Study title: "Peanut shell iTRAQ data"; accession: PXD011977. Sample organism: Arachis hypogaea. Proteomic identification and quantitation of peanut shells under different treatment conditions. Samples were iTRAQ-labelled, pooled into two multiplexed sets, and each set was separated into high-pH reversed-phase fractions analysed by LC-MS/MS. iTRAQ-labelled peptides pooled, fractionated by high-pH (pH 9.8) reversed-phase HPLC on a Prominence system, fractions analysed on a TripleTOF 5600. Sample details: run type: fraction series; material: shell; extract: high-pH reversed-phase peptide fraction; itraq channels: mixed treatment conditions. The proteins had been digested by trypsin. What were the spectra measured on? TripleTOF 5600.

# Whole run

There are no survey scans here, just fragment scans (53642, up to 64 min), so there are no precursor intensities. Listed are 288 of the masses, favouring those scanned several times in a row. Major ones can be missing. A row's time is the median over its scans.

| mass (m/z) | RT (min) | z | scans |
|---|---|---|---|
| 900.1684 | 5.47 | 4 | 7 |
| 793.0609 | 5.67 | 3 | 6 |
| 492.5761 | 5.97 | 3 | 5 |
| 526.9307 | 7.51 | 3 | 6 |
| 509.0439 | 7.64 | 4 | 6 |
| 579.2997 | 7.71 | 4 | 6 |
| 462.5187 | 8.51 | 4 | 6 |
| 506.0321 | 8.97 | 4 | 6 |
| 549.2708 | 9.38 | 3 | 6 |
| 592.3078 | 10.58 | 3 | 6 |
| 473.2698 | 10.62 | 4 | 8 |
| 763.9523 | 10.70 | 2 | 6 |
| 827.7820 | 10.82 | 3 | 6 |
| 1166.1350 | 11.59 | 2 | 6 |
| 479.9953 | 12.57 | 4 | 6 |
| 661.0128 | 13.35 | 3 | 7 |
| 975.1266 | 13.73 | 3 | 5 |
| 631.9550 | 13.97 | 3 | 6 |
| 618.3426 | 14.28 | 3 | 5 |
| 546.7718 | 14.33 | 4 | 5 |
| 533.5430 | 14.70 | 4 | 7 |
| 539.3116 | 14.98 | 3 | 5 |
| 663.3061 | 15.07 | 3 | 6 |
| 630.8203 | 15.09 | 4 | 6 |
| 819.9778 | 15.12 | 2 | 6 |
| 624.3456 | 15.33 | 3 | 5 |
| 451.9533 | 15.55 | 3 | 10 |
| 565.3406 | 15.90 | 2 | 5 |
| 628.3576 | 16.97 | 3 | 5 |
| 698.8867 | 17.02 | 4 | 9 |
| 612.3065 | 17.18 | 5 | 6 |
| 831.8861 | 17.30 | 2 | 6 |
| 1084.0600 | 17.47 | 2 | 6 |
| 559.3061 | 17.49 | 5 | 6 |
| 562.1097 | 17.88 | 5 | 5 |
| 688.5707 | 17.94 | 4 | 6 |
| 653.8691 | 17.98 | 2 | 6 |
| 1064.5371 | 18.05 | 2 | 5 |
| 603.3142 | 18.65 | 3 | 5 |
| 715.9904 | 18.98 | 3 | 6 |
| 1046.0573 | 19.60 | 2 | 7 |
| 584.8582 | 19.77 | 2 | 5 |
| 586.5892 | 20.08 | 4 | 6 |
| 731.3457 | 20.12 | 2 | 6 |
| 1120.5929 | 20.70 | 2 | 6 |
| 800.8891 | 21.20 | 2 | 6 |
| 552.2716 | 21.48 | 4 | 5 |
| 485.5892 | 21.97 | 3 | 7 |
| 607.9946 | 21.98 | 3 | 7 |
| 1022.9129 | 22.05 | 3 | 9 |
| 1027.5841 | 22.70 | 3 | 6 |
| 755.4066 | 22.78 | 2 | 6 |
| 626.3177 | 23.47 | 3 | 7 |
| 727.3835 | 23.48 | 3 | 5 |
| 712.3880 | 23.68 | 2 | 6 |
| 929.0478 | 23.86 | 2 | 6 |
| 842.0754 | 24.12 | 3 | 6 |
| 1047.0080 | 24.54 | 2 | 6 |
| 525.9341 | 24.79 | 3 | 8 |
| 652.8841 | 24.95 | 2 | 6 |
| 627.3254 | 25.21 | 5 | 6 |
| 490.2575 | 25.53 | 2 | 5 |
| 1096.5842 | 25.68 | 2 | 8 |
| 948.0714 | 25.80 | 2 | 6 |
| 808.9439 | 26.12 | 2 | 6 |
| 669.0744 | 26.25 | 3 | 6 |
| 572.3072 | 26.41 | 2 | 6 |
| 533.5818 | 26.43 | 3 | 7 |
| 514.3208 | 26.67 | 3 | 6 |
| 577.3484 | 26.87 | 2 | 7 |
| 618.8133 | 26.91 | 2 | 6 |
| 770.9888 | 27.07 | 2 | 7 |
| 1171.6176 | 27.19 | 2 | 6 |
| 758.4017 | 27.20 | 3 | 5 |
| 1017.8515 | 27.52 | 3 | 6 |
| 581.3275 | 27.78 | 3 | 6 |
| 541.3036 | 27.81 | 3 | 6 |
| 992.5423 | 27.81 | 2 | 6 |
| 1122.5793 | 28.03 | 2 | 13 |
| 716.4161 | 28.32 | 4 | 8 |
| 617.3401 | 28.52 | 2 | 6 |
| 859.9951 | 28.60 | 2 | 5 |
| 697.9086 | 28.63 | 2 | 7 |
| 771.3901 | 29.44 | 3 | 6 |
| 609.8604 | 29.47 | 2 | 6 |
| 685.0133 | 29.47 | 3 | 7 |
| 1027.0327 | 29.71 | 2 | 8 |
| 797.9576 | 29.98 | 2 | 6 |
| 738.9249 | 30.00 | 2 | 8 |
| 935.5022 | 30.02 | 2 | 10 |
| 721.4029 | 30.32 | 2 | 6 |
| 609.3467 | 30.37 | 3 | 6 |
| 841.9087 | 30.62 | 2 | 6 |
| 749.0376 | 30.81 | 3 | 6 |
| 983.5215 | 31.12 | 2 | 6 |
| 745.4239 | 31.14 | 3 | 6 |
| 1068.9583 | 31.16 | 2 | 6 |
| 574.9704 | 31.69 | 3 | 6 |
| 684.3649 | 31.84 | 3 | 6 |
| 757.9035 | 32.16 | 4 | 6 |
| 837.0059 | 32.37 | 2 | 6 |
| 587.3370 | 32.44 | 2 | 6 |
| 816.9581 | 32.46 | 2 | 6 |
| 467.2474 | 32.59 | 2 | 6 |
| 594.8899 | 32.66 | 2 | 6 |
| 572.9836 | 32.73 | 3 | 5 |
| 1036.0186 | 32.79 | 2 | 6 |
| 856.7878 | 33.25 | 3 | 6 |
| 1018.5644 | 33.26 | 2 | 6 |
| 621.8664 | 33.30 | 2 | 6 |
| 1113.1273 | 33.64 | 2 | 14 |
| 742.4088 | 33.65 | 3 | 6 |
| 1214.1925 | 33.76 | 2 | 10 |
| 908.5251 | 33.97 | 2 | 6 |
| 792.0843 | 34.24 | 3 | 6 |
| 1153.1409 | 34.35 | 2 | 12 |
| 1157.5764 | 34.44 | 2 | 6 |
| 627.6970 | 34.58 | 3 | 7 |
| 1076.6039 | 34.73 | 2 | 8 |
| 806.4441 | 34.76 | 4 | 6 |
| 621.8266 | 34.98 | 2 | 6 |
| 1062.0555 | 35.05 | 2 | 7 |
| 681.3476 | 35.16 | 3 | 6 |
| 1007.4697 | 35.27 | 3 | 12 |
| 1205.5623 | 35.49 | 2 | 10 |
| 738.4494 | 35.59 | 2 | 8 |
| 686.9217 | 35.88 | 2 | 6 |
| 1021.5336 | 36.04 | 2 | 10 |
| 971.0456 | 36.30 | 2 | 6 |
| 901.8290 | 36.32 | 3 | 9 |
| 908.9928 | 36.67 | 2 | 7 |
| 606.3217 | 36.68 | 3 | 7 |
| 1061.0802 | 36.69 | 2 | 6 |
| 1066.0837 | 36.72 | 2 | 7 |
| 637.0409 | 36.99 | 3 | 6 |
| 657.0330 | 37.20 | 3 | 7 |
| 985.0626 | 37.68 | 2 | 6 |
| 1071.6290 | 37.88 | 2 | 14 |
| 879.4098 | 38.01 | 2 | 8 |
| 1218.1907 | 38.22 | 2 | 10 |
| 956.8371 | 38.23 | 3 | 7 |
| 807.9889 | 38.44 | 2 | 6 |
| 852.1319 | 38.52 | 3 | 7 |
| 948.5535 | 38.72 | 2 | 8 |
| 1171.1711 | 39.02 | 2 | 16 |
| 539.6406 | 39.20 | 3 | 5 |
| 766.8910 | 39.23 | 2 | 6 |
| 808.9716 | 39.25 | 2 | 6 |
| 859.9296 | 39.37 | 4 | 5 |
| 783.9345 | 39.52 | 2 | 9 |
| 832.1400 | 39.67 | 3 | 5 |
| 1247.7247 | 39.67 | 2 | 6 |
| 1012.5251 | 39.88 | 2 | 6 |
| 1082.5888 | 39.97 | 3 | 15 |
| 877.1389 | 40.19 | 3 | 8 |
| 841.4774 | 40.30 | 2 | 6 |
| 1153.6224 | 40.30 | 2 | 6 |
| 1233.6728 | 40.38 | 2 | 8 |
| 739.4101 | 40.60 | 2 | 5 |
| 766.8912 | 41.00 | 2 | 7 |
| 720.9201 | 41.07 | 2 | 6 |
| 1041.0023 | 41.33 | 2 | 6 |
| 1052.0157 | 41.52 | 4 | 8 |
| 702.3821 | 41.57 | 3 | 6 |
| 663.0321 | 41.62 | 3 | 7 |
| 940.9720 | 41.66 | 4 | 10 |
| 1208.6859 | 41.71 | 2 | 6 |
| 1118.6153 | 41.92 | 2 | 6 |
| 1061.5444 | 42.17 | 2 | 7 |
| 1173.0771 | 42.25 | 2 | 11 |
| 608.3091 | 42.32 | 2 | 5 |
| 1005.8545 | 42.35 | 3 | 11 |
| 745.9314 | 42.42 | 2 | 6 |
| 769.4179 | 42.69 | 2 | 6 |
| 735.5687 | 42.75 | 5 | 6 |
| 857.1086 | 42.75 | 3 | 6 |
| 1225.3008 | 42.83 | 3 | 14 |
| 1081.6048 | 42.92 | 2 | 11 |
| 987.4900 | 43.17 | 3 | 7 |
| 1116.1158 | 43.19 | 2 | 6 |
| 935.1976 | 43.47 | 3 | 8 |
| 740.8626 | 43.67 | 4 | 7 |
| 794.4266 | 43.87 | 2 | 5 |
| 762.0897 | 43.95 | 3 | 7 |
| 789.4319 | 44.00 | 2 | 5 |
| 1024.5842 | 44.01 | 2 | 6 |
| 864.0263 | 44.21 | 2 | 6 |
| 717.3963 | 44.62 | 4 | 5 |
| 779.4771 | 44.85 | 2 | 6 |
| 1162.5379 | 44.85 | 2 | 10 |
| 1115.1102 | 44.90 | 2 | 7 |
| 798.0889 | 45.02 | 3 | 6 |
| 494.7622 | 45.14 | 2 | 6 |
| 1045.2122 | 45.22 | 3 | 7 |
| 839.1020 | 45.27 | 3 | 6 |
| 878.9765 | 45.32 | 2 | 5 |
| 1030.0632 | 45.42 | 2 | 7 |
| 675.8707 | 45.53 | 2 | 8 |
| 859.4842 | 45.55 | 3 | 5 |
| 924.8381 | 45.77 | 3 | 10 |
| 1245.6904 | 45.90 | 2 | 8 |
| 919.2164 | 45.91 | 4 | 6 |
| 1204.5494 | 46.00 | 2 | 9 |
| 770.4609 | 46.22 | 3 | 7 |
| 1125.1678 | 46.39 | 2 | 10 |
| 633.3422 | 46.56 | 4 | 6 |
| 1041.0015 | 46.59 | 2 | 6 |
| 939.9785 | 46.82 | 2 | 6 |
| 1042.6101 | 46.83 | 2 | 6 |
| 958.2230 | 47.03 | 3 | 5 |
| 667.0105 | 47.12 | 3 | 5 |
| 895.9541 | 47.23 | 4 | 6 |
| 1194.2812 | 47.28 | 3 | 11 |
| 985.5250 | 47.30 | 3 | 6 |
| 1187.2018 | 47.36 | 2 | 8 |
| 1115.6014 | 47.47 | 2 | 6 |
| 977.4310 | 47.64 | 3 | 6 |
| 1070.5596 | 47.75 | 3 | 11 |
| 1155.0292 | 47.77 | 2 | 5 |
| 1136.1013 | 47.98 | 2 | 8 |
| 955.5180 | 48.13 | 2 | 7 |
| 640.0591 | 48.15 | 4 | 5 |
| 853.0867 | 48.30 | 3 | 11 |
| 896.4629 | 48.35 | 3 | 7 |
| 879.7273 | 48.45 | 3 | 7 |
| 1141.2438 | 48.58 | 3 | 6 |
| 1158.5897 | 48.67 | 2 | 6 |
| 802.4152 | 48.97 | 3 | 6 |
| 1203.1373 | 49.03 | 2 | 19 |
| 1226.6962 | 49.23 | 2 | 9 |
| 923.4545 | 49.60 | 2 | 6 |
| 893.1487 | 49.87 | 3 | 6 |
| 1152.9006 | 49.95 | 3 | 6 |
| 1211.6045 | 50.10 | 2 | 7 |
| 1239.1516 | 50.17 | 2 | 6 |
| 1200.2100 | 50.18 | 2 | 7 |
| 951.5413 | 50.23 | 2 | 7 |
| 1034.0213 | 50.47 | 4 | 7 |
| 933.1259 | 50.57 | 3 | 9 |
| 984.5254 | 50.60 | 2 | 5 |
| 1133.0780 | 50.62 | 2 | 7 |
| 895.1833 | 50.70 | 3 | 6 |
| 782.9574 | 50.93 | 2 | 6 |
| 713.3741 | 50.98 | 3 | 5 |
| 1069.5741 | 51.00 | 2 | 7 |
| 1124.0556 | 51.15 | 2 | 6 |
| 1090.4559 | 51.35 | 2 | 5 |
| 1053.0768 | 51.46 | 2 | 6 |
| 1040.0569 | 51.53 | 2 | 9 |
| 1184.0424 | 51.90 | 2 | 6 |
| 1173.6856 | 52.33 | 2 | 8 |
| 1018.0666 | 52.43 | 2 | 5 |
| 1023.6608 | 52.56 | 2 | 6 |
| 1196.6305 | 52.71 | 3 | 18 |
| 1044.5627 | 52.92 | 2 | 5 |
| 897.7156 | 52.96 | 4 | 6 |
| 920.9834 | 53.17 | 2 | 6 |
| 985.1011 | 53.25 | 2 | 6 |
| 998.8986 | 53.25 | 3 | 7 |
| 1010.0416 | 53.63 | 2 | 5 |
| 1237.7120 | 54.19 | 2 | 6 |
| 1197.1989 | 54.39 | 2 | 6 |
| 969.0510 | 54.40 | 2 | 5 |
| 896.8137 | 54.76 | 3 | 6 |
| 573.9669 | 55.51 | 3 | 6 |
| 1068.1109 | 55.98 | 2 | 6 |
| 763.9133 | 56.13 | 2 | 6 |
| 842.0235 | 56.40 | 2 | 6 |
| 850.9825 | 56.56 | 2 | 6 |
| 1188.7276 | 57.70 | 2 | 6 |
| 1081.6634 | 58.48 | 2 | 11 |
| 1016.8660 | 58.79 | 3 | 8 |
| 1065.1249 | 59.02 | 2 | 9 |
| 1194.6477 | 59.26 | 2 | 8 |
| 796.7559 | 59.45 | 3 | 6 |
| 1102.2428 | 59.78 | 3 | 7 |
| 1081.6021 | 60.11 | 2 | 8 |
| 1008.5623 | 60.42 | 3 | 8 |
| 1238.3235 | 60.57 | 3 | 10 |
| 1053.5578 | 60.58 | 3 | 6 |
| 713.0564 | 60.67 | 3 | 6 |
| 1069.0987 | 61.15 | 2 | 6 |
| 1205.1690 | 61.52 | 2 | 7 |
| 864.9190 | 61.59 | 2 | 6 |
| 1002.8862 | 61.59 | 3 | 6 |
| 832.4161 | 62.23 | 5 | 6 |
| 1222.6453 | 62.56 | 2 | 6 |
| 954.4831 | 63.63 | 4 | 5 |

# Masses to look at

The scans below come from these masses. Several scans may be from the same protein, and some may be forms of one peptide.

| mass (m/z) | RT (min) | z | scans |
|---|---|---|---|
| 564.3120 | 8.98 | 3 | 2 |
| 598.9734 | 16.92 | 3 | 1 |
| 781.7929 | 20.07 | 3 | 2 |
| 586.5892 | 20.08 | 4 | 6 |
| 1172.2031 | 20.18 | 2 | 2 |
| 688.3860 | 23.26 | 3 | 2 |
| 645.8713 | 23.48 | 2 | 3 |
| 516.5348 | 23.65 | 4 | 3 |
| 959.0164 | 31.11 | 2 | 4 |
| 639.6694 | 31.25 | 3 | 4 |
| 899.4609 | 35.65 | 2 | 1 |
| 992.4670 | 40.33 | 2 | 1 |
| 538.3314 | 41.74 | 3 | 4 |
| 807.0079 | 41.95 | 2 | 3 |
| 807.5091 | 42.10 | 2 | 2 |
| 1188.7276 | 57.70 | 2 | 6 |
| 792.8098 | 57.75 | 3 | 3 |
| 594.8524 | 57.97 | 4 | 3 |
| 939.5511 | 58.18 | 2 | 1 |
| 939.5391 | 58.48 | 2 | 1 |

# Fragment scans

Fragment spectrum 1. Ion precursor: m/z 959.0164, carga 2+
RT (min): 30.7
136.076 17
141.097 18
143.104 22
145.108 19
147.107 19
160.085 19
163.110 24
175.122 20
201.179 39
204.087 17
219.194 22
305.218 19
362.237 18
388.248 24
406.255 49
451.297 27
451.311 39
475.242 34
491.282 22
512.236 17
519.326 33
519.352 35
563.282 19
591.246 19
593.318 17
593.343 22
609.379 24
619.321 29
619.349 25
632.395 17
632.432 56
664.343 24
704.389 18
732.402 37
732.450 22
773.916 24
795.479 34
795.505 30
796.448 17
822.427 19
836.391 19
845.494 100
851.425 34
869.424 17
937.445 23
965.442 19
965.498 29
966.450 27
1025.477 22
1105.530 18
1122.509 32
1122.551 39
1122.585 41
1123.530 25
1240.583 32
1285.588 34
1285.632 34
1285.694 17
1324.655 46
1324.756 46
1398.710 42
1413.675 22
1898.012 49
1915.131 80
Candidates:
1. [iTRAQ8plex]-TLLYPSSEEGLTFR | confident
Protein: Lipoxygenase (Ahy_B09g095845, A0A444XH89)
Peak annotations:
| m/z | ion |
|---|---|
| 136.076 | imm(Y) |
| 175.122 | y1 |
| 406.255 | b1 |
| 519.352 | b2 |
| 593.343 | y5 |
| 632.432 | b3 |
| 795.479 | b4 |
| 851.425 | y7 |
| 1025.477 | y9 |
| 1105.530 | y10-NH3 |
| 1122.551 | y10 |
| 1285.588 | y11 |
| 1398.710 | y12 |

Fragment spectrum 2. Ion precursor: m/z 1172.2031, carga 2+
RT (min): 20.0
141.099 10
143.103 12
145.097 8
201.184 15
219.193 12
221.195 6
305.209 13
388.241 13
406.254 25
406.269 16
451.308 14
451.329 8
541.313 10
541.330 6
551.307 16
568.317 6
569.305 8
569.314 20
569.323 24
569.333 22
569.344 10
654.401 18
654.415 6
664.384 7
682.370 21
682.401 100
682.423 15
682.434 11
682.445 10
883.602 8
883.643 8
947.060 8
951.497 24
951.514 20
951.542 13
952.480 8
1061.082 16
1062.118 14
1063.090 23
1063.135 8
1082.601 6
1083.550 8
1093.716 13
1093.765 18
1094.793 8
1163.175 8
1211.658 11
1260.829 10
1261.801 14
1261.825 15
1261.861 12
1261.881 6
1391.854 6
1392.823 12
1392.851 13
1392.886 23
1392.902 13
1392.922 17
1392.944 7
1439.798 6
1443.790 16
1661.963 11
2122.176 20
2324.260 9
Candidates:
1. [iTRAQ8plex]-TYLPGDMPAPLK[iTRAQ8plex]K[iTRAQ8plex] | confident
Protein: Lipoxygenase (Ahy_B09g095845, A0A444XH89)
Peak annotations:
| m/z | ion |
|---|---|
| 406.254 | b1 |
| 541.330 | a2 |
| 551.307 | b2-H2O |
| 569.323 | b2 |
| 654.415 | a3 |
| 664.384 | b3-H2O |
| 682.401 | b3 |
| 883.602 | y2 |
| 947.060 | b12++ |
| 951.514 | b6 |
| 1093.765 | y4 |
| 1163.175 | p-H2O++ |
| 1261.861 | y6 |
| 1392.886 | y7 |
| 1661.963 | y10 |

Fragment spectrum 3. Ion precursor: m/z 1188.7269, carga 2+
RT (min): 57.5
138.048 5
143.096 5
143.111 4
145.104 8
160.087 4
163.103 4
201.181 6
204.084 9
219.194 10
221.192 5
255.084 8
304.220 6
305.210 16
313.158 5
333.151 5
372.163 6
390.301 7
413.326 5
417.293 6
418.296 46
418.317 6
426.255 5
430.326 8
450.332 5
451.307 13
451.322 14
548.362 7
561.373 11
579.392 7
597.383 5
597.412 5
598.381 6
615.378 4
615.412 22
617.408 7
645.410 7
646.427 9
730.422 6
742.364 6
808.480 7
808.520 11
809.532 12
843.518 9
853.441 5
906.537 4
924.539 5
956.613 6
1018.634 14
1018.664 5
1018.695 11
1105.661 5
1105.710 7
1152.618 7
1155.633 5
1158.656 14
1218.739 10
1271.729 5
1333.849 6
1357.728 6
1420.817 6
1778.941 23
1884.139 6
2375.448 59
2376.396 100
Candidates:
1. [iTRAQ8plex]-LPTNILSDLSPIPLFK[iTRAQ8plex] | confident
Protein: Lipoxygenase (Ahy_B09g095845, A0A444XH89)
Peak annotations:
| m/z | ion |
|---|---|
| 305.210 | tag ion |
| 390.301 | a1 |
| 418.296 | b1 |
| 451.322 | y1 |
| 598.381 | y2 |
| 808.520 | y4 |
| 843.518 | b5 |
| 956.613 | b6 |
| 1018.664 | y6 |
| 1105.710 | y7 |
| 1158.656 | b8 |
| 1271.729 | b9 |
| 1420.817 | y10 |

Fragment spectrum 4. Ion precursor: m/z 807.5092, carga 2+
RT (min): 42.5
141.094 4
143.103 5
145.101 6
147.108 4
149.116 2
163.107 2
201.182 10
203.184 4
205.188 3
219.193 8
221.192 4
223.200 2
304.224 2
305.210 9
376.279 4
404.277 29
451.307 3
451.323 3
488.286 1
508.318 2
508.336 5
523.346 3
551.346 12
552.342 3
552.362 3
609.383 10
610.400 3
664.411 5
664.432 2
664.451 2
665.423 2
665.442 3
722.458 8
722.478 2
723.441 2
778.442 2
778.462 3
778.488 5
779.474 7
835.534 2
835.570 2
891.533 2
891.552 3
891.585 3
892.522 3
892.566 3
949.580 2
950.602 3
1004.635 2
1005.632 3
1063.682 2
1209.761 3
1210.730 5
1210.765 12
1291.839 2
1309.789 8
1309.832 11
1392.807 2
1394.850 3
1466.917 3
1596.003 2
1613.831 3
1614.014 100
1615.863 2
Candidates:
1. [iTRAQ8plex]-VFLNIITGK[iTRAQ8plex] isolated at M+1 | tentative
2. [iTRAQ8plex]-VFLN[Deamidated]IITGK[iTRAQ8plex] | doubtful
A deamidated peptide is hard to tell from a heavier isotope of the unmodified one.
Protein: a variant or close relative of Lipoxygenase (Ahy_B09g095845, A0A444XH89)
Peak annotations under the best match:
| m/z | ion |
|---|---|
| 305.210 | tag ion |
| 376.279 | a1 |
| 404.277 | b1 |
| 451.323 | y1 |
| 488.286 | internal-FLNI |
| 508.336 | y2 |
| 523.346 | a2 |
| 551.346 | b2 |
| 609.383 | y3 |
| 664.432 | b3 |
| 722.478 | y4 |
| 778.488 | b4 |
| 835.534 | y5 |
| 891.552 | b5 |
| 949.580 | y6 |
| 1004.635 | b6 |
| 1005.632 | b6 13C |
| 1209.761 | y8 |
| 1210.765 | y8 13C |

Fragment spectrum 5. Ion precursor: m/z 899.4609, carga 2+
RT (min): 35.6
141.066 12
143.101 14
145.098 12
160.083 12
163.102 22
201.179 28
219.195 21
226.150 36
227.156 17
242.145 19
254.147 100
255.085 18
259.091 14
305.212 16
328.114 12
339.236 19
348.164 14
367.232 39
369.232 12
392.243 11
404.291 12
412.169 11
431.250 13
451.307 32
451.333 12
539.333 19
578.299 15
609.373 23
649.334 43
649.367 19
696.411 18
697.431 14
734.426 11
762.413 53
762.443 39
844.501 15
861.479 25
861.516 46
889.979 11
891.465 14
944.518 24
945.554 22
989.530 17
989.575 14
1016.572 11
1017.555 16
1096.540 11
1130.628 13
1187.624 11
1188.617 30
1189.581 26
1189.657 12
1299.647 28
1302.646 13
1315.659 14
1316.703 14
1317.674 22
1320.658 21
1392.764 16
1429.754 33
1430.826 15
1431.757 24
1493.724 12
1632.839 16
Candidates:
1. [iTRAQ8plex]-SDAALVQDSELQAF | doubtful
2. [iTRAQ8plex]-SDAAIVQDSELQAF | doubtful
Mass alone cannot separate the I and L versions.
Protein: Lipoxygenase (Ahy_B09g095845, A0A444XH89), if the peptide is right
Peak annotations under the best match:
| m/z | ion |
|---|---|
| 305.212 | tag ion |
| 392.243 | b1 |
| 578.299 | b3 |
| 649.334 | b4 |
| 762.443 | b5 |
| 989.575 | b7 |
| 1302.646 | b10-H2O |
| 1320.658 | b10 |
| 1632.839 | b13 |

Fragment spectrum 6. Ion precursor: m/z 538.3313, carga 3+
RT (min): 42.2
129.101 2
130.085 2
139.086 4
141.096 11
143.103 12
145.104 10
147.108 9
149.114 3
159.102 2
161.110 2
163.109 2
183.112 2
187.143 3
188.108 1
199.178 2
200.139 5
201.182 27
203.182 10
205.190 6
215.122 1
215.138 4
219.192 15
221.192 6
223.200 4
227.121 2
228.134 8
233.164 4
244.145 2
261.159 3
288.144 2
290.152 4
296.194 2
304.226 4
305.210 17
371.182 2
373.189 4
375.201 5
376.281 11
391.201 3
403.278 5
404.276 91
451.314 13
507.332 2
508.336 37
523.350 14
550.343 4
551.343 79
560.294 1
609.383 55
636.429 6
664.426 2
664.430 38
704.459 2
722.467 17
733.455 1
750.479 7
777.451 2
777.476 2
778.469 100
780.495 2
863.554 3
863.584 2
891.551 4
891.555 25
Candidates:
1. [iTRAQ8plex]-VFLNIITGK[iTRAQ8plex] | confident
Protein: a variant or close relative of Lipoxygenase (Ahy_B09g095845, A0A444XH89)
Peak annotations:
| m/z | ion |
|---|---|
| 187.143 | internal-IT-CO |
| 200.139 | internal-LN-CO |
| 215.138 | internal-IT |
| 228.134 | internal-LN |
| 233.164 | internal-FL-CO |
| 261.159 | internal-FL |
| 305.210 | tag ion |
| 375.201 | internal-FLN |
| 376.281 | a1 |
| 404.276 | b1 |
| 451.314 | y1 |
| 508.336 | y2 |
| 523.350 | a2 |
| 551.343 | b2 |
| 609.383 | y3 |
| 636.429 | a3 |
| 664.430 | b3 |
| 704.459 | y4-H2O |
| 722.467 | y4 |
| 750.479 | a4 |
| 778.469 | b4 |
| 863.554 | a5 |
| 891.555 | b5 |

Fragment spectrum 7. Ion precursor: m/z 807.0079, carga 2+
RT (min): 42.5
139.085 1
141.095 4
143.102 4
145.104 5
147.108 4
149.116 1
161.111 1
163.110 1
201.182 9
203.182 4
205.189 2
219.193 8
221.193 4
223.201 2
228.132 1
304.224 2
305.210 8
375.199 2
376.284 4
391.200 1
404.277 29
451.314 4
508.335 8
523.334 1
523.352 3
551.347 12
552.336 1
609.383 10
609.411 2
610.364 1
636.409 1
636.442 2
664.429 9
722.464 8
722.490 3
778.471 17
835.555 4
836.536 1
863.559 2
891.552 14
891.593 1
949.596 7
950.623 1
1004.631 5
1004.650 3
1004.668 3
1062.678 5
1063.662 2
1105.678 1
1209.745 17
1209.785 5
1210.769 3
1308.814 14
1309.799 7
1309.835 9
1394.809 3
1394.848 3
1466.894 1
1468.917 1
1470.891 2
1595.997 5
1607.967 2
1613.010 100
The same neutral mass as scan 6, in a different charge state and at about the same time. Shared peaks include scan 6's b2, b3, b4, b5, y1, y2, y3 and y4.
Candidates:
1. [iTRAQ8plex]-VFLNIITGK[iTRAQ8plex] | confident
Protein: a variant or close relative of Lipoxygenase (Ahy_B09g095845, A0A444XH89)
Peak annotations:
| m/z | ion |
|---|---|
| 305.210 | tag ion |
| 375.199 | internal-FLN |
| 376.284 | a1 |
| 404.277 | b1 |
| 451.314 | y1 |
| 508.335 | y2 |
| 523.334 | y7-NH3++ |
| 523.352 | a2 |
| 551.347 | b2 |
| 609.383 | y3 |
| 636.442 | a3 |
| 664.429 | b3 |
| 722.464 | y4 |
| 778.471 | b4 |
| 835.555 | y5 |
| 863.559 | a5 |
| 891.552 | b5 |
| 949.596 | y6 |
| 1004.650 | b6 |
| 1062.678 | y7 |
| 1105.678 | b7 |
| 1209.745 | y8 |
| 1613.010 | p |

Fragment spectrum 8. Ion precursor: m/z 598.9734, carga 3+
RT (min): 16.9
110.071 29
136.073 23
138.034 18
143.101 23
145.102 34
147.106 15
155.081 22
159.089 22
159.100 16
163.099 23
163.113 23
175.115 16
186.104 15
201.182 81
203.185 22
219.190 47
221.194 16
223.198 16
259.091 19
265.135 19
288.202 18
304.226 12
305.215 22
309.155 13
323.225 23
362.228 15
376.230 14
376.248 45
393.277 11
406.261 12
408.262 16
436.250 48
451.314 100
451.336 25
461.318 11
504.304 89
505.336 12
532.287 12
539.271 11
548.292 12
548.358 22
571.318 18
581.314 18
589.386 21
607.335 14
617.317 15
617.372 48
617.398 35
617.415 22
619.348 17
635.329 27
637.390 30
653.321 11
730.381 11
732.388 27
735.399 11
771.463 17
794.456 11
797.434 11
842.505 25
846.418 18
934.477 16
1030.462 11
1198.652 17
Candidates:
1. [iTRAQ8plex]-GGESINSNSLDELR | fairly confident
Protein: Single-stranded DNA-binding protein (DS421_19g651710, A0A6B9V7D3)
Peak annotations:
| m/z | ion |
|---|---|
| 175.115 | y1 |
| 288.202 | y2 |
| 362.228 | b1 |
| 548.292 | b3 |
| 617.317 | b4-H2O |
| 635.329 | b4 |
| 732.388 | y6 |
| 846.418 | y7 |
| 1030.462 | y9-NH3 |

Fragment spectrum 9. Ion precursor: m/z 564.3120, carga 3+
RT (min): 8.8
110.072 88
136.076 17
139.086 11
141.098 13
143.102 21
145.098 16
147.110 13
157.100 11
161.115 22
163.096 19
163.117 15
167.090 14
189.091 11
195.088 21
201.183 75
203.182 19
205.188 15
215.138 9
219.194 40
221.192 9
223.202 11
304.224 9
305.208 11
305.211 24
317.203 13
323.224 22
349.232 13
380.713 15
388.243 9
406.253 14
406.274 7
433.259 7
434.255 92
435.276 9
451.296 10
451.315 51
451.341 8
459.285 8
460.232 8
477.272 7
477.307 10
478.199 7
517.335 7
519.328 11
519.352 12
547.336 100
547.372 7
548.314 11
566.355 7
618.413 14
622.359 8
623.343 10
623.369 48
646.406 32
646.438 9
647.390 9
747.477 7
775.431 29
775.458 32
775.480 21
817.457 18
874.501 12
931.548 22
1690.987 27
Candidates:
1. [iTRAQ8plex]-ELVEVGHGDK[iTRAQ8plex] | confident
Protein: Lipoxygenase (Ahy_B09g095845, A0A444XH89)
Peak annotations:
| m/z | ion |
|---|---|
| 110.072 | imm(H) |
| 195.088 | internal-GH |
| 305.211 | tag ion |
| 380.713 | y4++ |
| 406.253 | a1 |
| 434.255 | b1 |
| 451.315 | y1 |
| 519.352 | a2 |
| 547.336 | b2 |
| 566.355 | y2 |
| 618.413 | a3 |
| 623.369 | y3 |
| 646.406 | b3 |
| 775.458 | b4 |
| 817.457 | y5 |
| 874.501 | b5 |
| 931.548 | b6 |

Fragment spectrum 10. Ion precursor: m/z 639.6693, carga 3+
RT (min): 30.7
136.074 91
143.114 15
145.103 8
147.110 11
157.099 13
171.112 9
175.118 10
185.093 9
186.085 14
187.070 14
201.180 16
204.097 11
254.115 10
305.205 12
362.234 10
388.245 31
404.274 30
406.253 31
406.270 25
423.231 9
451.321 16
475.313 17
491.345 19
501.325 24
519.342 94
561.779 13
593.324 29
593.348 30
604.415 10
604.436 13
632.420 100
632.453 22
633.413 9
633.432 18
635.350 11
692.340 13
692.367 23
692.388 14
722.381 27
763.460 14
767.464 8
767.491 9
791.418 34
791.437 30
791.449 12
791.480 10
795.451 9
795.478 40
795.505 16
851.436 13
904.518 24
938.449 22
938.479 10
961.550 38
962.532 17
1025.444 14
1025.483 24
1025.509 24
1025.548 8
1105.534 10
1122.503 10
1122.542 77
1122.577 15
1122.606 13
The same neutral mass as scan 1, at another charge and at about the same time. Recurring here: scan 1's b1, b2, b3, y1, y5, y7, y9 and y10.
Candidates:
1. [iTRAQ8plex]-TLLYPSSEEGLTFR | confident
Protein: Lipoxygenase (Ahy_B09g095845, A0A444XH89)
Peak annotations:
| m/z | ion |
|---|---|
| 136.074 | imm(Y) |
| 171.112 | internal-GL |
| 175.118 | y1 |
| 185.093 | internal-PS |
| 187.070 | internal-EG |
| 406.253 | b1 |
| 423.231 | y3 |
| 491.345 | a2 |
| 501.325 | b2-H2O |
| 519.342 | b2 |
| 561.779 | y10++ |
| 593.348 | y5 |
| 604.436 | a3 |
| 632.420 | b3 |
| 722.381 | y6 |
| 767.491 | a4 |
| 795.505 | b4 |
| 851.436 | y7 |
| 938.449 | y8 |
| 961.550 | b6-H2O |
| 1025.483 | y9 |
| 1105.534 | y10-NH3 |
| 1122.542 | y10 |

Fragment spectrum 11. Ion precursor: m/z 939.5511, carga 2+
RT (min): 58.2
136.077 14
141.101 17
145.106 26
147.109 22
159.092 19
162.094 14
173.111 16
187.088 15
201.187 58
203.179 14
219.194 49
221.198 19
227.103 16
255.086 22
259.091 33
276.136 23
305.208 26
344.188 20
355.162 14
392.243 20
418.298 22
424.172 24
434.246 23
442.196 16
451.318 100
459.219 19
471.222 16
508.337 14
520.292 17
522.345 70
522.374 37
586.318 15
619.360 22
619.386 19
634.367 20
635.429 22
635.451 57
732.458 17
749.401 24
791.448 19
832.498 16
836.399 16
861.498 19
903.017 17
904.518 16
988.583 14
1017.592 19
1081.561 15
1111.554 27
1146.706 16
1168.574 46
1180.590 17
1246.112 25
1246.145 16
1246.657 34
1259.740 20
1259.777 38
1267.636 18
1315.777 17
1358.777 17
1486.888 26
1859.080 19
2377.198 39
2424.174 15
Candidates:
1. [iTRAQ8plex]-SQVLELLEVIQFR | fairly confident
Protein: Nuclear pore complex protein NUP205 (Ahy_A08g040763, A0A445C0L4)
Peak annotations:
| m/z | ion |
|---|---|
| 392.243 | b1 |
| 619.360 | b3 |
| 732.458 | b4 |
| 791.448 | y6 |
| 861.498 | b5 |
| 904.518 | y7 |
| 1017.592 | y8 |
| 1259.740 | y10 |
| 1315.777 | b9 |
| 1358.777 | y11 |
| 1486.888 | y12 |

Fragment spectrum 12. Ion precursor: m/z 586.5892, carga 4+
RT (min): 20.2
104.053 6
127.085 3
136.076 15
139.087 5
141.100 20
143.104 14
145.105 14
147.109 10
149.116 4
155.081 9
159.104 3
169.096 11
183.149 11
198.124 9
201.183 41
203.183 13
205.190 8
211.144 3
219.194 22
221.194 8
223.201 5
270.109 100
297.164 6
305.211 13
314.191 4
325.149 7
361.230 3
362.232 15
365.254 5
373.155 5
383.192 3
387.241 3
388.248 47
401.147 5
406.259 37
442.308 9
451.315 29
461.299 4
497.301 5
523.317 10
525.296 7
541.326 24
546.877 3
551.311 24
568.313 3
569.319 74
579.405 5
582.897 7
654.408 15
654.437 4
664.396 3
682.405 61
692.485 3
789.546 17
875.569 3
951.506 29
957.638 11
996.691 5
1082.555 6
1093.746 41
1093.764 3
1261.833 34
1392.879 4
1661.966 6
The same neutral mass as scan 2, in a different charge state and at about the same time. Recurring here: scan 2's b1, b2, b3, b6, y4, y6, y7 and y10.
Candidates:
1. [iTRAQ8plex]-TYLPGDMPAPLK[iTRAQ8plex]K[iTRAQ8plex] | confident
Protein: Lipoxygenase (Ahy_B09g095845, A0A444XH89)
Peak annotations:
| m/z | ion |
|---|---|
| 104.053 | imm(M) |
| 127.085 | internal-PG-CO |
| 136.076 | imm(Y) |
| 141.100 | internal-PA-CO |
| 155.081 | internal-PG |
| 169.096 | internal-PA |
| 183.149 | internal-LP-CO |
| 211.144 | internal-LP |
| 270.109 | internal-PGD |
| 305.211 | tag ion |
| 365.254 | y4+++ |
| 383.192 | internal-LPGD |
| 401.147 | internal-PGDM |
| 406.259 | b1 |
| 442.308 | y2++ |
| 451.315 | y1 |
| 541.326 | a2 |
| 551.311 | b2-H2O |
| 569.319 | b2 |
| 582.897 | y5++ |
| 654.408 | a3 |
| 664.396 | b3-H2O |
| 682.405 | b3 |
| 951.506 | b6 |
| 996.691 | y3 |
| 1082.555 | b7 |
| 1093.764 | y4 |
| 1261.833 | y6 |
| 1392.879 | y7 |
| 1661.966 | y10 |

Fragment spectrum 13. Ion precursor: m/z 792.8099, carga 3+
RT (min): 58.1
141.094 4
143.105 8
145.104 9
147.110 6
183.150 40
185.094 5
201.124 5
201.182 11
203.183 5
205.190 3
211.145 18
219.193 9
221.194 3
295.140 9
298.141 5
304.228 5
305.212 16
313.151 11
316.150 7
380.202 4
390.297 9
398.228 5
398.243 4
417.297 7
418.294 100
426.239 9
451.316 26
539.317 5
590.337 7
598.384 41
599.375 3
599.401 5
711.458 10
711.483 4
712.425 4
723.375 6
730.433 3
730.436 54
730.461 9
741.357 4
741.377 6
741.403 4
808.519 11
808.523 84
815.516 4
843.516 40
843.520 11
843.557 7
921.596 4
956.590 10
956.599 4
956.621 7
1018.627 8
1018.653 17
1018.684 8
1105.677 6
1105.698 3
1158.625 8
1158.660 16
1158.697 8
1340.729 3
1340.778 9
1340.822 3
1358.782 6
The same neutral mass as scan 3, at another charge. Recurring here: scan 3's b5, b6, b8, y1, y2, y4, y6 and y7.
Candidates:
1. [iTRAQ8plex]-LPTNILSDLSPIPLFK[iTRAQ8plex] | confident
Protein: Lipoxygenase (Ahy_B09g095845, A0A444XH89)
Peak annotations:
| m/z | ion |
|---|---|
| 183.150 | internal-PI-CO |
| 201.124 | internal-LS |
| 211.145 | internal-PI |
| 295.140 | internal-PTN-H2O |
| 305.212 | tag ion |
| 313.151 | internal-PTN |
| 316.150 | internal-LSD |
| 390.297 | a1 |
| 418.294 | b1 |
| 451.316 | y1 |
| 539.317 | internal-PTNIL |
| 598.384 | y2 |
| 712.425 | b4-H2O |
| 730.436 | b4 |
| 808.523 | y4 |
| 843.520 | b5 |
| 921.596 | y5 |
| 956.599 | b6 |
| 1018.653 | y6 |
| 1105.698 | y7 |
| 1158.660 | b8 |
| 1340.778 | b10-H2O |
| 1358.782 | b10 |

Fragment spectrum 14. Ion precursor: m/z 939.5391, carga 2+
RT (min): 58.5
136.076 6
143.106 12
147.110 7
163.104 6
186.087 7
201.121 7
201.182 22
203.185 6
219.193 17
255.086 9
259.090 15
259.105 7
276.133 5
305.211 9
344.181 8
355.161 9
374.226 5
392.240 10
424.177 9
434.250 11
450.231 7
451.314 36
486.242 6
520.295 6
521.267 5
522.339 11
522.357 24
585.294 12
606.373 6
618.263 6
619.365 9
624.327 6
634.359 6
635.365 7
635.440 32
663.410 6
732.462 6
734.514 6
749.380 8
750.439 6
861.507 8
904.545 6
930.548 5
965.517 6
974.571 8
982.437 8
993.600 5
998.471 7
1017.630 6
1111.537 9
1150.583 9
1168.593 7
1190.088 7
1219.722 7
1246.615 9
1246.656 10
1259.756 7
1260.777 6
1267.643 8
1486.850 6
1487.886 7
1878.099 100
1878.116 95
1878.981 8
Same precursor as scan 11 and at about the same time. Shared peaks include that scan's b1, b3, b4 and b5.
Candidates:
1. [iTRAQ8plex]-SQVLELLEVIQFR | fairly confident
Protein: Nuclear pore complex protein NUP205 (Ahy_A08g040763, A0A445C0L4)
Peak annotations:
| m/z | ion |
|---|---|
| 305.211 | tag ion |
| 392.240 | b1 |
| 520.295 | b2 |
| 619.365 | b3 |
| 732.462 | b4 |
| 861.507 | b5 |
| 930.548 | p-H2O++ |
| 974.571 | b6 |
| 1486.850 | y12 |

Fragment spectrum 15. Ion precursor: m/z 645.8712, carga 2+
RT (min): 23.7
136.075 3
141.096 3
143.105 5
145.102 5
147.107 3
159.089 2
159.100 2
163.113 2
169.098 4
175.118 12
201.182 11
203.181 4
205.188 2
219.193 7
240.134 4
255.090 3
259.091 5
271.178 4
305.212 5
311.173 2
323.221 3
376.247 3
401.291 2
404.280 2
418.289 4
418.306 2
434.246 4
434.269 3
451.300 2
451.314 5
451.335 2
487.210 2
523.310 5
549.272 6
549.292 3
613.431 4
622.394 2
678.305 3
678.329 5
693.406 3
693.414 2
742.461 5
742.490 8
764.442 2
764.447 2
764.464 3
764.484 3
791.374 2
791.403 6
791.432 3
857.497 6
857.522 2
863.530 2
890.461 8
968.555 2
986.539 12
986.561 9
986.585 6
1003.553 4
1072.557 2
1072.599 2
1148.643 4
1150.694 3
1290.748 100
Candidates:
1. [iTRAQ8plex]-EDELVILR | confident
Protein: Lipoxygenase (Ahy_B09g095845, A0A444XH89)
Peak annotations:
| m/z | ion |
|---|---|
| 175.118 | y1 |
| 271.178 | y2-NH3 |
| 305.212 | tag ion |
| 401.291 | y3 |
| 549.292 | b2 |
| 613.431 | y5 |
| 678.329 | b3 |
| 742.490 | y6 |
| 791.403 | b4 |
| 857.497 | y7 |
| 890.461 | b5 |
| 1003.553 | b6 |
| 1290.748 | p |

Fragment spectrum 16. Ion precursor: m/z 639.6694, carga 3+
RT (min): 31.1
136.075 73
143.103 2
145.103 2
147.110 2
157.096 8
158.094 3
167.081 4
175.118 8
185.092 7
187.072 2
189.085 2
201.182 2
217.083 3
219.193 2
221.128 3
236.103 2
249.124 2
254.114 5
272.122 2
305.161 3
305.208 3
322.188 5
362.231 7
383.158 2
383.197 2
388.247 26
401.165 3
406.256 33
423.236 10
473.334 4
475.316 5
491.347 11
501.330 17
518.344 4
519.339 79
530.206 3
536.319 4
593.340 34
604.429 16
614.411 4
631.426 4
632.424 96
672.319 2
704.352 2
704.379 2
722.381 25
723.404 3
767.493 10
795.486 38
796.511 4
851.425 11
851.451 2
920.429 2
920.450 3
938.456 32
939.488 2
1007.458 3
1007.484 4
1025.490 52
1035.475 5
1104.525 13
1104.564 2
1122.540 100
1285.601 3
The same precursor as scan 10 and at about the same time. Shared peaks include scan 10's y1, y3, y5, y6, y7, y8, y9 and y10.
Candidates:
1. [iTRAQ8plex]-TLLYPSSEEGLTFR | confident
Protein: Lipoxygenase (Ahy_B09g095845, A0A444XH89)
Peak annotations:
| m/z | ion |
|---|---|
| 136.075 | imm(Y) |
| 157.096 | internal-PS-CO |
| 158.094 | y1-NH3 |
| 167.081 | internal-PS-H2O |
| 175.118 | y1 |
| 185.092 | internal-PS |
| 187.072 | internal-EG |
| 189.085 | internal-SE-CO |
| 217.083 | internal-SE |
| 221.128 | internal-TF-CO |
| 249.124 | internal-TF |
| 254.114 | internal-PSS-H2O |
| 272.122 | internal-PSS |
| 305.161 | y2-NH3 |
| 322.188 | y2 |
| 401.165 | internal-PSSE |
| 406.256 | b1 |
| 423.236 | y3 |
| 491.347 | a2 |
| 501.330 | b2-H2O |
| 519.339 | b2 |
| 530.206 | internal-PSSEE |
| 536.319 | y4 |
| 593.340 | y5 |
| 604.429 | a3 |
| 614.411 | b3-H2O |
| 632.424 | b3 |
| 704.379 | y6-H2O |
| 722.381 | y6 |
| 767.493 | a4 |
| 795.486 | b4 |
| 851.425 | y7 |
| 920.450 | y8-H2O |
| 938.456 | y8 |
| 1007.484 | y9-H2O |
| 1025.490 | y9 |
| 1104.525 | y10-H2O |
| 1122.540 | y10 |
| 1285.601 | y11 |

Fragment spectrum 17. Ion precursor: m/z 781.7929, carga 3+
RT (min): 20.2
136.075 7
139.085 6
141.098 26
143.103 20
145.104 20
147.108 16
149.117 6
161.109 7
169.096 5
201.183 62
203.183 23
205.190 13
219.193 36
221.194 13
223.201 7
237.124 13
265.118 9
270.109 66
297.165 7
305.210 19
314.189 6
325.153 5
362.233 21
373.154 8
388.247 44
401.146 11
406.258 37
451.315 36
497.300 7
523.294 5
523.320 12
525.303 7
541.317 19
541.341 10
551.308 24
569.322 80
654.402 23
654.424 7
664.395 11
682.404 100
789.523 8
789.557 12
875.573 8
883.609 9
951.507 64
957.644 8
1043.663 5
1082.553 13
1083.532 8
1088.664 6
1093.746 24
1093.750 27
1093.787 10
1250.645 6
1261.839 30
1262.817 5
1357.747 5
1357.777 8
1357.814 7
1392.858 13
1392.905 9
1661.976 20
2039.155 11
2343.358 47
Same neutral mass as scan 12, at another charge and at about the same time. The peaks in common include that scan's b2, b3, b6, b7, y1, y4, y6 and y10.
Candidates:
1. [iTRAQ8plex]-TYLPGDMPAPLK[iTRAQ8plex]K[iTRAQ8plex] | confident
Protein: Lipoxygenase (Ahy_B09g095845, A0A444XH89)
Peak annotations:
| m/z | ion |
|---|---|
| 136.075 | imm(Y) |
| 169.096 | internal-PA |
| 270.109 | internal-PGD |
| 305.210 | tag ion |
| 401.146 | internal-PGDM |
| 406.258 | b1 |
| 451.315 | y1 |
| 551.308 | b2-H2O |
| 569.322 | b2 |
| 654.402 | a3 |
| 664.395 | b3-H2O |
| 682.404 | b3 |
| 883.609 | y2 |
| 951.507 | b6 |
| 1082.553 | b7 |
| 1093.750 | y4 |
| 1250.645 | b9 |
| 1261.839 | y6 |
| 1661.976 | y10 |

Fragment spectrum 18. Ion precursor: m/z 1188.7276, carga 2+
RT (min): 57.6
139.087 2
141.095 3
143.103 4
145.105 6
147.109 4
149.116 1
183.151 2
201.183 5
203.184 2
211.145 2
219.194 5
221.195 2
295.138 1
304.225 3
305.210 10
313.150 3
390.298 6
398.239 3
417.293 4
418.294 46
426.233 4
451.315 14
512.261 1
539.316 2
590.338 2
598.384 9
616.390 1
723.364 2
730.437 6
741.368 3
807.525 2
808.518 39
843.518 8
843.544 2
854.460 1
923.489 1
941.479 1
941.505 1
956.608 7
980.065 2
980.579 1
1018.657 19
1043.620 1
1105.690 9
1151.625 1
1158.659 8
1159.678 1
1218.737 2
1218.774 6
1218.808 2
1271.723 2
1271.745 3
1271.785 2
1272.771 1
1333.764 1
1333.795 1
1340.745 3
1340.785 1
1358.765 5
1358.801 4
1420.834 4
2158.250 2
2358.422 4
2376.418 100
Same precursor as scan 3 and at about the same time. Shared peaks include scan 3's b8, b9, y1, y2, y4, y6, y7 and y10.
Candidates:
1. [iTRAQ8plex]-LPTNILSDLSPIPLFK[iTRAQ8plex] | confident
Protein: Lipoxygenase (Ahy_B09g095845, A0A444XH89)
Peak annotations:
| m/z | ion |
|---|---|
| 211.145 | internal-PI |
| 295.138 | internal-PTN-H2O |
| 305.210 | tag ion |
| 313.150 | internal-PTN |
| 390.298 | a1 |
| 418.294 | b1 |
| 426.233 | internal-PTNI |
| 451.315 | y1 |
| 539.316 | internal-PTNIL |
| 598.384 | y2 |
| 616.390 | b3 |
| 730.437 | b4 |
| 808.518 | y4 |
| 843.518 | b5 |
| 956.608 | b6 |
| 980.065 | y15++ |
| 1018.657 | y6 |
| 1043.620 | b7 |
| 1105.690 | y7 |
| 1158.659 | b8 |
| 1218.774 | y8 |
| 1271.745 | b9 |
| 1333.795 | y9 |
| 1340.785 | b10-H2O |
| 1358.765 | b10 |
| 1420.834 | y10 |
| 2376.418 | p |

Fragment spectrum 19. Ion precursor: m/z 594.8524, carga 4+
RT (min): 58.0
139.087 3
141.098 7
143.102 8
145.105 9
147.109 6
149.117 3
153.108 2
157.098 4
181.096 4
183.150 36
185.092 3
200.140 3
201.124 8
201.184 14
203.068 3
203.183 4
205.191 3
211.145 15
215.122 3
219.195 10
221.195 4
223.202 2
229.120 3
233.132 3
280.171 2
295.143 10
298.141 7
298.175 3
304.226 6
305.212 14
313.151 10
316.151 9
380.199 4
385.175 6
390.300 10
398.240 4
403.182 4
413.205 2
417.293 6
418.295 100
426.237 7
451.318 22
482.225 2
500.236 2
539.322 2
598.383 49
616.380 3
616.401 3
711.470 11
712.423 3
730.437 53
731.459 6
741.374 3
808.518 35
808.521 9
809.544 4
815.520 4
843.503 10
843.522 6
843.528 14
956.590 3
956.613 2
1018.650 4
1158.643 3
The same neutral mass as scan 13, at another charge and at about the same time. Shared peaks include that scan's b1, b4, b5, b6, y1, y2, y4 and y6.
Candidates:
1. [iTRAQ8plex]-LPTNILSDLSPIPLFK[iTRAQ8plex] | confident
Protein: Lipoxygenase (Ahy_B09g095845, A0A444XH89)
Peak annotations:
| m/z | ion |
|---|---|
| 157.098 | internal-SP-CO |
| 183.150 | internal-PI-CO |
| 185.092 | internal-SP |
| 201.124 | internal-LS |
| 203.068 | internal-SD |
| 211.145 | internal-PI |
| 298.141 | internal-LSD-H2O |
| 298.175 | internal-LSP |
| 305.212 | tag ion |
| 313.151 | internal-PTN |
| 316.151 | internal-LSD |
| 390.300 | a1 |
| 403.182 | internal-SDLS |
| 413.205 | internal-DLSP |
| 418.295 | b1 |
| 451.318 | y1 |
| 539.322 | internal-PTNIL |
| 598.383 | y2 |
| 616.401 | b3 |
| 711.470 | y3 |
| 712.423 | b4-H2O |
| 730.437 | b4 |
| 808.521 | y4 |
| 843.522 | b5 |
| 956.613 | b6 |
| 1018.650 | y6 |

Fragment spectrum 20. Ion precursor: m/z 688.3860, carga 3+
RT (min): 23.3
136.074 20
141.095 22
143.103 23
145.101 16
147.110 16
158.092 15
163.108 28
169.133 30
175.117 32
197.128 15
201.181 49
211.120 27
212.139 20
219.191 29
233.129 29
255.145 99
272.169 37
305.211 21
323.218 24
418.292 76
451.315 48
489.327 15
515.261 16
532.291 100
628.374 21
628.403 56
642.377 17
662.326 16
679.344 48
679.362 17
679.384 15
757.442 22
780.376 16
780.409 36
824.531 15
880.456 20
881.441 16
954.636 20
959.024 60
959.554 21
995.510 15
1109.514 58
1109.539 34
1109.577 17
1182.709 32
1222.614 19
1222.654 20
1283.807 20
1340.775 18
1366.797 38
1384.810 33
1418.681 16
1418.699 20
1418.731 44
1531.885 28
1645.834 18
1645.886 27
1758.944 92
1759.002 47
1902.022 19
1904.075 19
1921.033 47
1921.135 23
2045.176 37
Candidates:
1. [iTRAQ8plex]-LARPVLGGNTTFPYPR | confident
Protein: Lipoxygenase (Ahy_B09g095845, A0A444XH89)
Peak annotations:
| m/z | ion |
|---|---|
| 136.074 | imm(Y) |
| 158.092 | y1-NH3 |
| 169.133 | internal-PV-CO |
| 175.117 | y1 |
| 197.128 | internal-PV |
| 255.145 | y2-NH3 |
| 272.169 | y2 |
| 305.211 | tag ion |
| 323.218 | b3++ |
| 418.292 | b1 |
| 489.327 | b2 |
| 515.261 | y4-NH3 |
| 532.291 | y4 |
| 628.403 | b3-NH3 |
| 642.377 | b10++ |
| 662.326 | y5-NH3 |
| 679.362 | y5 |
| 757.442 | b12-H2O++ |
| 780.409 | y6 |
| 824.531 | b5-NH3 |
| 881.441 | y7 |
| 954.636 | b6 |
| 995.510 | y8 |
| 1109.539 | y10 |
| 1182.709 | b9 |
| 1222.614 | y11 |
| 1366.797 | b11-H2O |
| 1384.810 | b11 |
| 1418.731 | y13 |
| 1531.885 | b12 |
| 1645.886 | y15 |

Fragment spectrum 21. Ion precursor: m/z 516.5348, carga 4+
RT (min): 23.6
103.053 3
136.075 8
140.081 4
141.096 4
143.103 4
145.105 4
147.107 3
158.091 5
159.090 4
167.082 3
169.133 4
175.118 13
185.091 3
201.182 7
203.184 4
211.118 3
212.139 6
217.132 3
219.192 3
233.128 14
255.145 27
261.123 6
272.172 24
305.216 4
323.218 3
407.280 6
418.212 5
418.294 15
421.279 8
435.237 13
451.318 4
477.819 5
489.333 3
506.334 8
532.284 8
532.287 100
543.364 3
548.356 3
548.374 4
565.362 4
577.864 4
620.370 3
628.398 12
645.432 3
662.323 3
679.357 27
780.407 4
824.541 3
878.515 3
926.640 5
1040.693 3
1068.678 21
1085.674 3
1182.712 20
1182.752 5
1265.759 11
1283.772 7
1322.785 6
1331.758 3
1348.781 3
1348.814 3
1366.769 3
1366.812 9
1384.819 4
The same neutral mass as scan 20, at another charge and at about the same time. Recurring here: that scan's b3++, b9, b11, y1, y2, y4, y5 and y6.
Candidates:
1. [iTRAQ8plex]-LARPVLGGNTTFPYPR | confident
Protein: Lipoxygenase (Ahy_B09g095845, A0A444XH89)
Peak annotations:
| m/z | ion |
|---|---|
| 136.075 | imm(Y) |
| 158.091 | y1-NH3 |
| 175.118 | y1 |
| 233.128 | internal-PY-CO |
| 255.145 | y2-NH3 |
| 261.123 | internal-PY |
| 272.172 | y2 |
| 323.218 | b3++ |
| 418.212 | y3-NH3 |
| 418.294 | b1 |
| 421.279 | b5++ |
| 435.237 | y3 |
| 477.819 | b6++ |
| 489.333 | b2 |
| 506.334 | b7++ |
| 532.287 | y4 |
| 628.398 | b3-NH3 |
| 645.432 | b3 |
| 662.323 | y5-NH3 |
| 679.357 | y5 |
| 780.407 | y6 |
| 824.541 | b5-NH3 |
| 1040.693 | a8 |
| 1068.678 | b8 |
| 1182.712 | b9 |
| 1265.759 | b10-H2O |
| 1283.772 | b10 |
| 1366.812 | b11-H2O |
| 1384.819 | b11 |

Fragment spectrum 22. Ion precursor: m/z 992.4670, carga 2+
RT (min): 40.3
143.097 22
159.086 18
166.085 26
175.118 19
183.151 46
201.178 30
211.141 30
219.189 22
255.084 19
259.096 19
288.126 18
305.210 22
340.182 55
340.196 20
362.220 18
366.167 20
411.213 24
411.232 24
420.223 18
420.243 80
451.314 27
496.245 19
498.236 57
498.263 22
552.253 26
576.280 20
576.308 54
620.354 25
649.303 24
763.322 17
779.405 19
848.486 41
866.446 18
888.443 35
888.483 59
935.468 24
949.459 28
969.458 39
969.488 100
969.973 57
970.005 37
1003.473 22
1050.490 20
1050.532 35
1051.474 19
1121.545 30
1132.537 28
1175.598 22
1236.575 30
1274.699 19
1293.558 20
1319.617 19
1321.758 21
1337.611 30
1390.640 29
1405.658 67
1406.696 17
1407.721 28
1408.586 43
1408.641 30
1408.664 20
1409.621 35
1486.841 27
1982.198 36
Candidates:
1. [iTRAQ8plex]-GDGDNWTADTAPIEAF | tentative
Protein: Lipoxygenase (Ahy_B09g095845, A0A444XH89), if the peptide is right
Peak annotations:
| m/z | ion |
|---|---|
| 166.085 | y1 |
| 366.167 | y3 |
| 576.308 | y5 |
| 649.303 | b4 |
| 1050.490 | b7 |
| 1121.545 | b8 |
| 1236.575 | b9 |
| 1319.617 | b10-H2O |
| 1337.611 | b10 |
| 1390.640 | b11-H2O |
| 1408.641 | b11 |

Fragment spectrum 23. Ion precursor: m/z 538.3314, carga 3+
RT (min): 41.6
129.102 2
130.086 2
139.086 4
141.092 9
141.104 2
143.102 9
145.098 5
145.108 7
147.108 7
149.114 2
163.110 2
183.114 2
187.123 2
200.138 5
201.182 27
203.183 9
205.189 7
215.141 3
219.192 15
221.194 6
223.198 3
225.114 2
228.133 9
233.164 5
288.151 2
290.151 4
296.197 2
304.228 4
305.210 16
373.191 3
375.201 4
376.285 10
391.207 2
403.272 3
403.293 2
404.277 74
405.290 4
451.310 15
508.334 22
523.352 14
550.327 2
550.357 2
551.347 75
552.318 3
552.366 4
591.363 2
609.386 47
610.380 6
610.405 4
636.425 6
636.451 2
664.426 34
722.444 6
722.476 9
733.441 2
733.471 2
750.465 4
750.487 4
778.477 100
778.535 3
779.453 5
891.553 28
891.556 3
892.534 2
The same precursor as scan 6. The peaks in common include scan 6's b2, b3, b4, b5, y1, y2, y3 and y4.
Candidates:
1. [iTRAQ8plex]-VFLNIITGK[iTRAQ8plex] | confident
Protein: a variant or close relative of Lipoxygenase (Ahy_B09g095845, A0A444XH89)
Peak annotations:
| m/z | ion |
|---|---|
| 200.138 | internal-LN-CO |
| 228.133 | internal-LN |
| 296.197 | y3-H2O++ |
| 305.210 | tag ion |
| 375.201 | internal-FLN |
| 376.285 | a1 |
| 404.277 | b1 |
| 451.310 | y1 |
| 508.334 | y2 |
| 523.352 | a2 |
| 551.347 | b2 |
| 609.386 | y3 |
| 636.451 | a3 |
| 664.426 | b3 |
| 722.476 | y4 |
| 778.477 | b4 |
| 891.556 | b5 |

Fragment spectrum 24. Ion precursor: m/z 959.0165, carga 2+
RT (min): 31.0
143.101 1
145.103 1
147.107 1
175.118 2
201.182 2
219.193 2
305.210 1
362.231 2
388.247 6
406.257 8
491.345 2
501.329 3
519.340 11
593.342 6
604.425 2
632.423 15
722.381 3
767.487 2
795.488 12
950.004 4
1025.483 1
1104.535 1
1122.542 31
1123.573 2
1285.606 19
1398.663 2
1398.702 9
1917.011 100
Same precursor as scan 1 and at about the same time. The peaks in common include scan 1's b3, b4, y1, y5, y9, y10, y11 and y12.
Candidates:
1. [iTRAQ8plex]-TLLYPSSEEGLTFR | confident
Protein: Lipoxygenase (Ahy_B09g095845, A0A444XH89)
Peak annotations:
| m/z | ion |
|---|---|
| 175.118 | y1 |
| 305.210 | tag ion |
| 406.257 | b1 |
| 491.345 | a2 |
| 501.329 | b2-H2O |
| 519.340 | b2 |
| 593.342 | y5 |
| 604.425 | a3 |
| 632.423 | b3 |
| 722.381 | y6 |
| 795.488 | b4 |
| 950.004 | p-H2O++ |
| 1025.483 | y9 |
| 1104.535 | y10-H2O |
| 1122.542 | y10 |
| 1285.606 | y11 |
| 1398.702 | y12 |
| 1917.011 | p |

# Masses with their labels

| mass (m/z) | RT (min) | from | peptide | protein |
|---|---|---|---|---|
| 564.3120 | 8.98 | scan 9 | [iTRAQ8plex]-ELVEVGHGDK[iTRAQ8plex] | Lipoxygenase (A0A444XH89) |
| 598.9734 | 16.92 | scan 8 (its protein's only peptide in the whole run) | [iTRAQ8plex]-GGESINSNSLDELR | Single-stranded DNA-binding protein (A0A6B9V7D3) (rests on one peptide) |
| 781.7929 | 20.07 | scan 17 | [iTRAQ8plex]-TYLPGDMPAPLK[iTRAQ8plex]K[iTRAQ8plex] | Lipoxygenase (A0A444XH89) |
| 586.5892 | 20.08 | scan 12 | [iTRAQ8plex]-TYLPGDMPAPLK[iTRAQ8plex]K[iTRAQ8plex] | Lipoxygenase (A0A444XH89) |
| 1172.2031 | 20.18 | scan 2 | [iTRAQ8plex]-TYLPGDMPAPLK[iTRAQ8plex]K[iTRAQ8plex] | Lipoxygenase (A0A444XH89) |
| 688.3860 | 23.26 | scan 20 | [iTRAQ8plex]-LARPVLGGNTTFPYPR | Lipoxygenase (A0A444XH89) |
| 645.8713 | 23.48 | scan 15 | [iTRAQ8plex]-EDELVILR | Lipoxygenase (A0A444XH89) |
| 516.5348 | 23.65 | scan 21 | [iTRAQ8plex]-LARPVLGGNTTFPYPR | Lipoxygenase (A0A444XH89) |
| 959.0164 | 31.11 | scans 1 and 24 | [iTRAQ8plex]-TLLYPSSEEGLTFR | Lipoxygenase (A0A444XH89) |
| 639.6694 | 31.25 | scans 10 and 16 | [iTRAQ8plex]-TLLYPSSEEGLTFR | Lipoxygenase (A0A444XH89) |
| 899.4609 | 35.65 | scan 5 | [iTRAQ8plex]-SDAALVQDSELQAF (only a guess) | Lipoxygenase (A0A444XH89), if the peptide is right |
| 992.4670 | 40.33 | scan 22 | [iTRAQ8plex]-GDGDNWTADTAPIEAF (uncertain) | Lipoxygenase (A0A444XH89), if the peptide is right |
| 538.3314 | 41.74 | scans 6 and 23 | [iTRAQ8plex]-VFLNIITGK[iTRAQ8plex] | a variant or close relative of Lipoxygenase (A0A444XH89) |
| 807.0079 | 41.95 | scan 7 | [iTRAQ8plex]-VFLNIITGK[iTRAQ8plex] | a variant or close relative of Lipoxygenase (A0A444XH89) |
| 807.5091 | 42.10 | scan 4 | [iTRAQ8plex]-VFLNIITGK[iTRAQ8plex] isolated at M+1 (uncertain) | a variant or close relative of Lipoxygenase (A0A444XH89) |
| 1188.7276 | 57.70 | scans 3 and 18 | [iTRAQ8plex]-LPTNILSDLSPIPLFK[iTRAQ8plex] | Lipoxygenase (A0A444XH89) |
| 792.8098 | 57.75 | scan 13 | [iTRAQ8plex]-LPTNILSDLSPIPLFK[iTRAQ8plex] | Lipoxygenase (A0A444XH89) |
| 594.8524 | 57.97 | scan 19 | [iTRAQ8plex]-LPTNILSDLSPIPLFK[iTRAQ8plex] | Lipoxygenase (A0A444XH89) |
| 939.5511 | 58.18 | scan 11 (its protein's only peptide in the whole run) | [iTRAQ8plex]-SQVLELLEVIQFR | Nuclear pore complex protein NUP205 (A0A445C0L4) (rests on one peptide) |
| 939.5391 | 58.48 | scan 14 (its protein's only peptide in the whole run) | [iTRAQ8plex]-SQVLELLEVIQFR | Nuclear pore complex protein NUP205 (A0A445C0L4) (rests on one peptide) |

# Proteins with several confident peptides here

- Scans 1, 2, 3, 4, 6, 7, 9, 10, 12, 13, 15, 16, 17, 18, 19, 20, 21, 23 and 24: 7 peptides of Lipoxygenase (Ahy_B09g095845, A0A444XH89) or of its close relatives. Scans 5 and 22 may belong here too.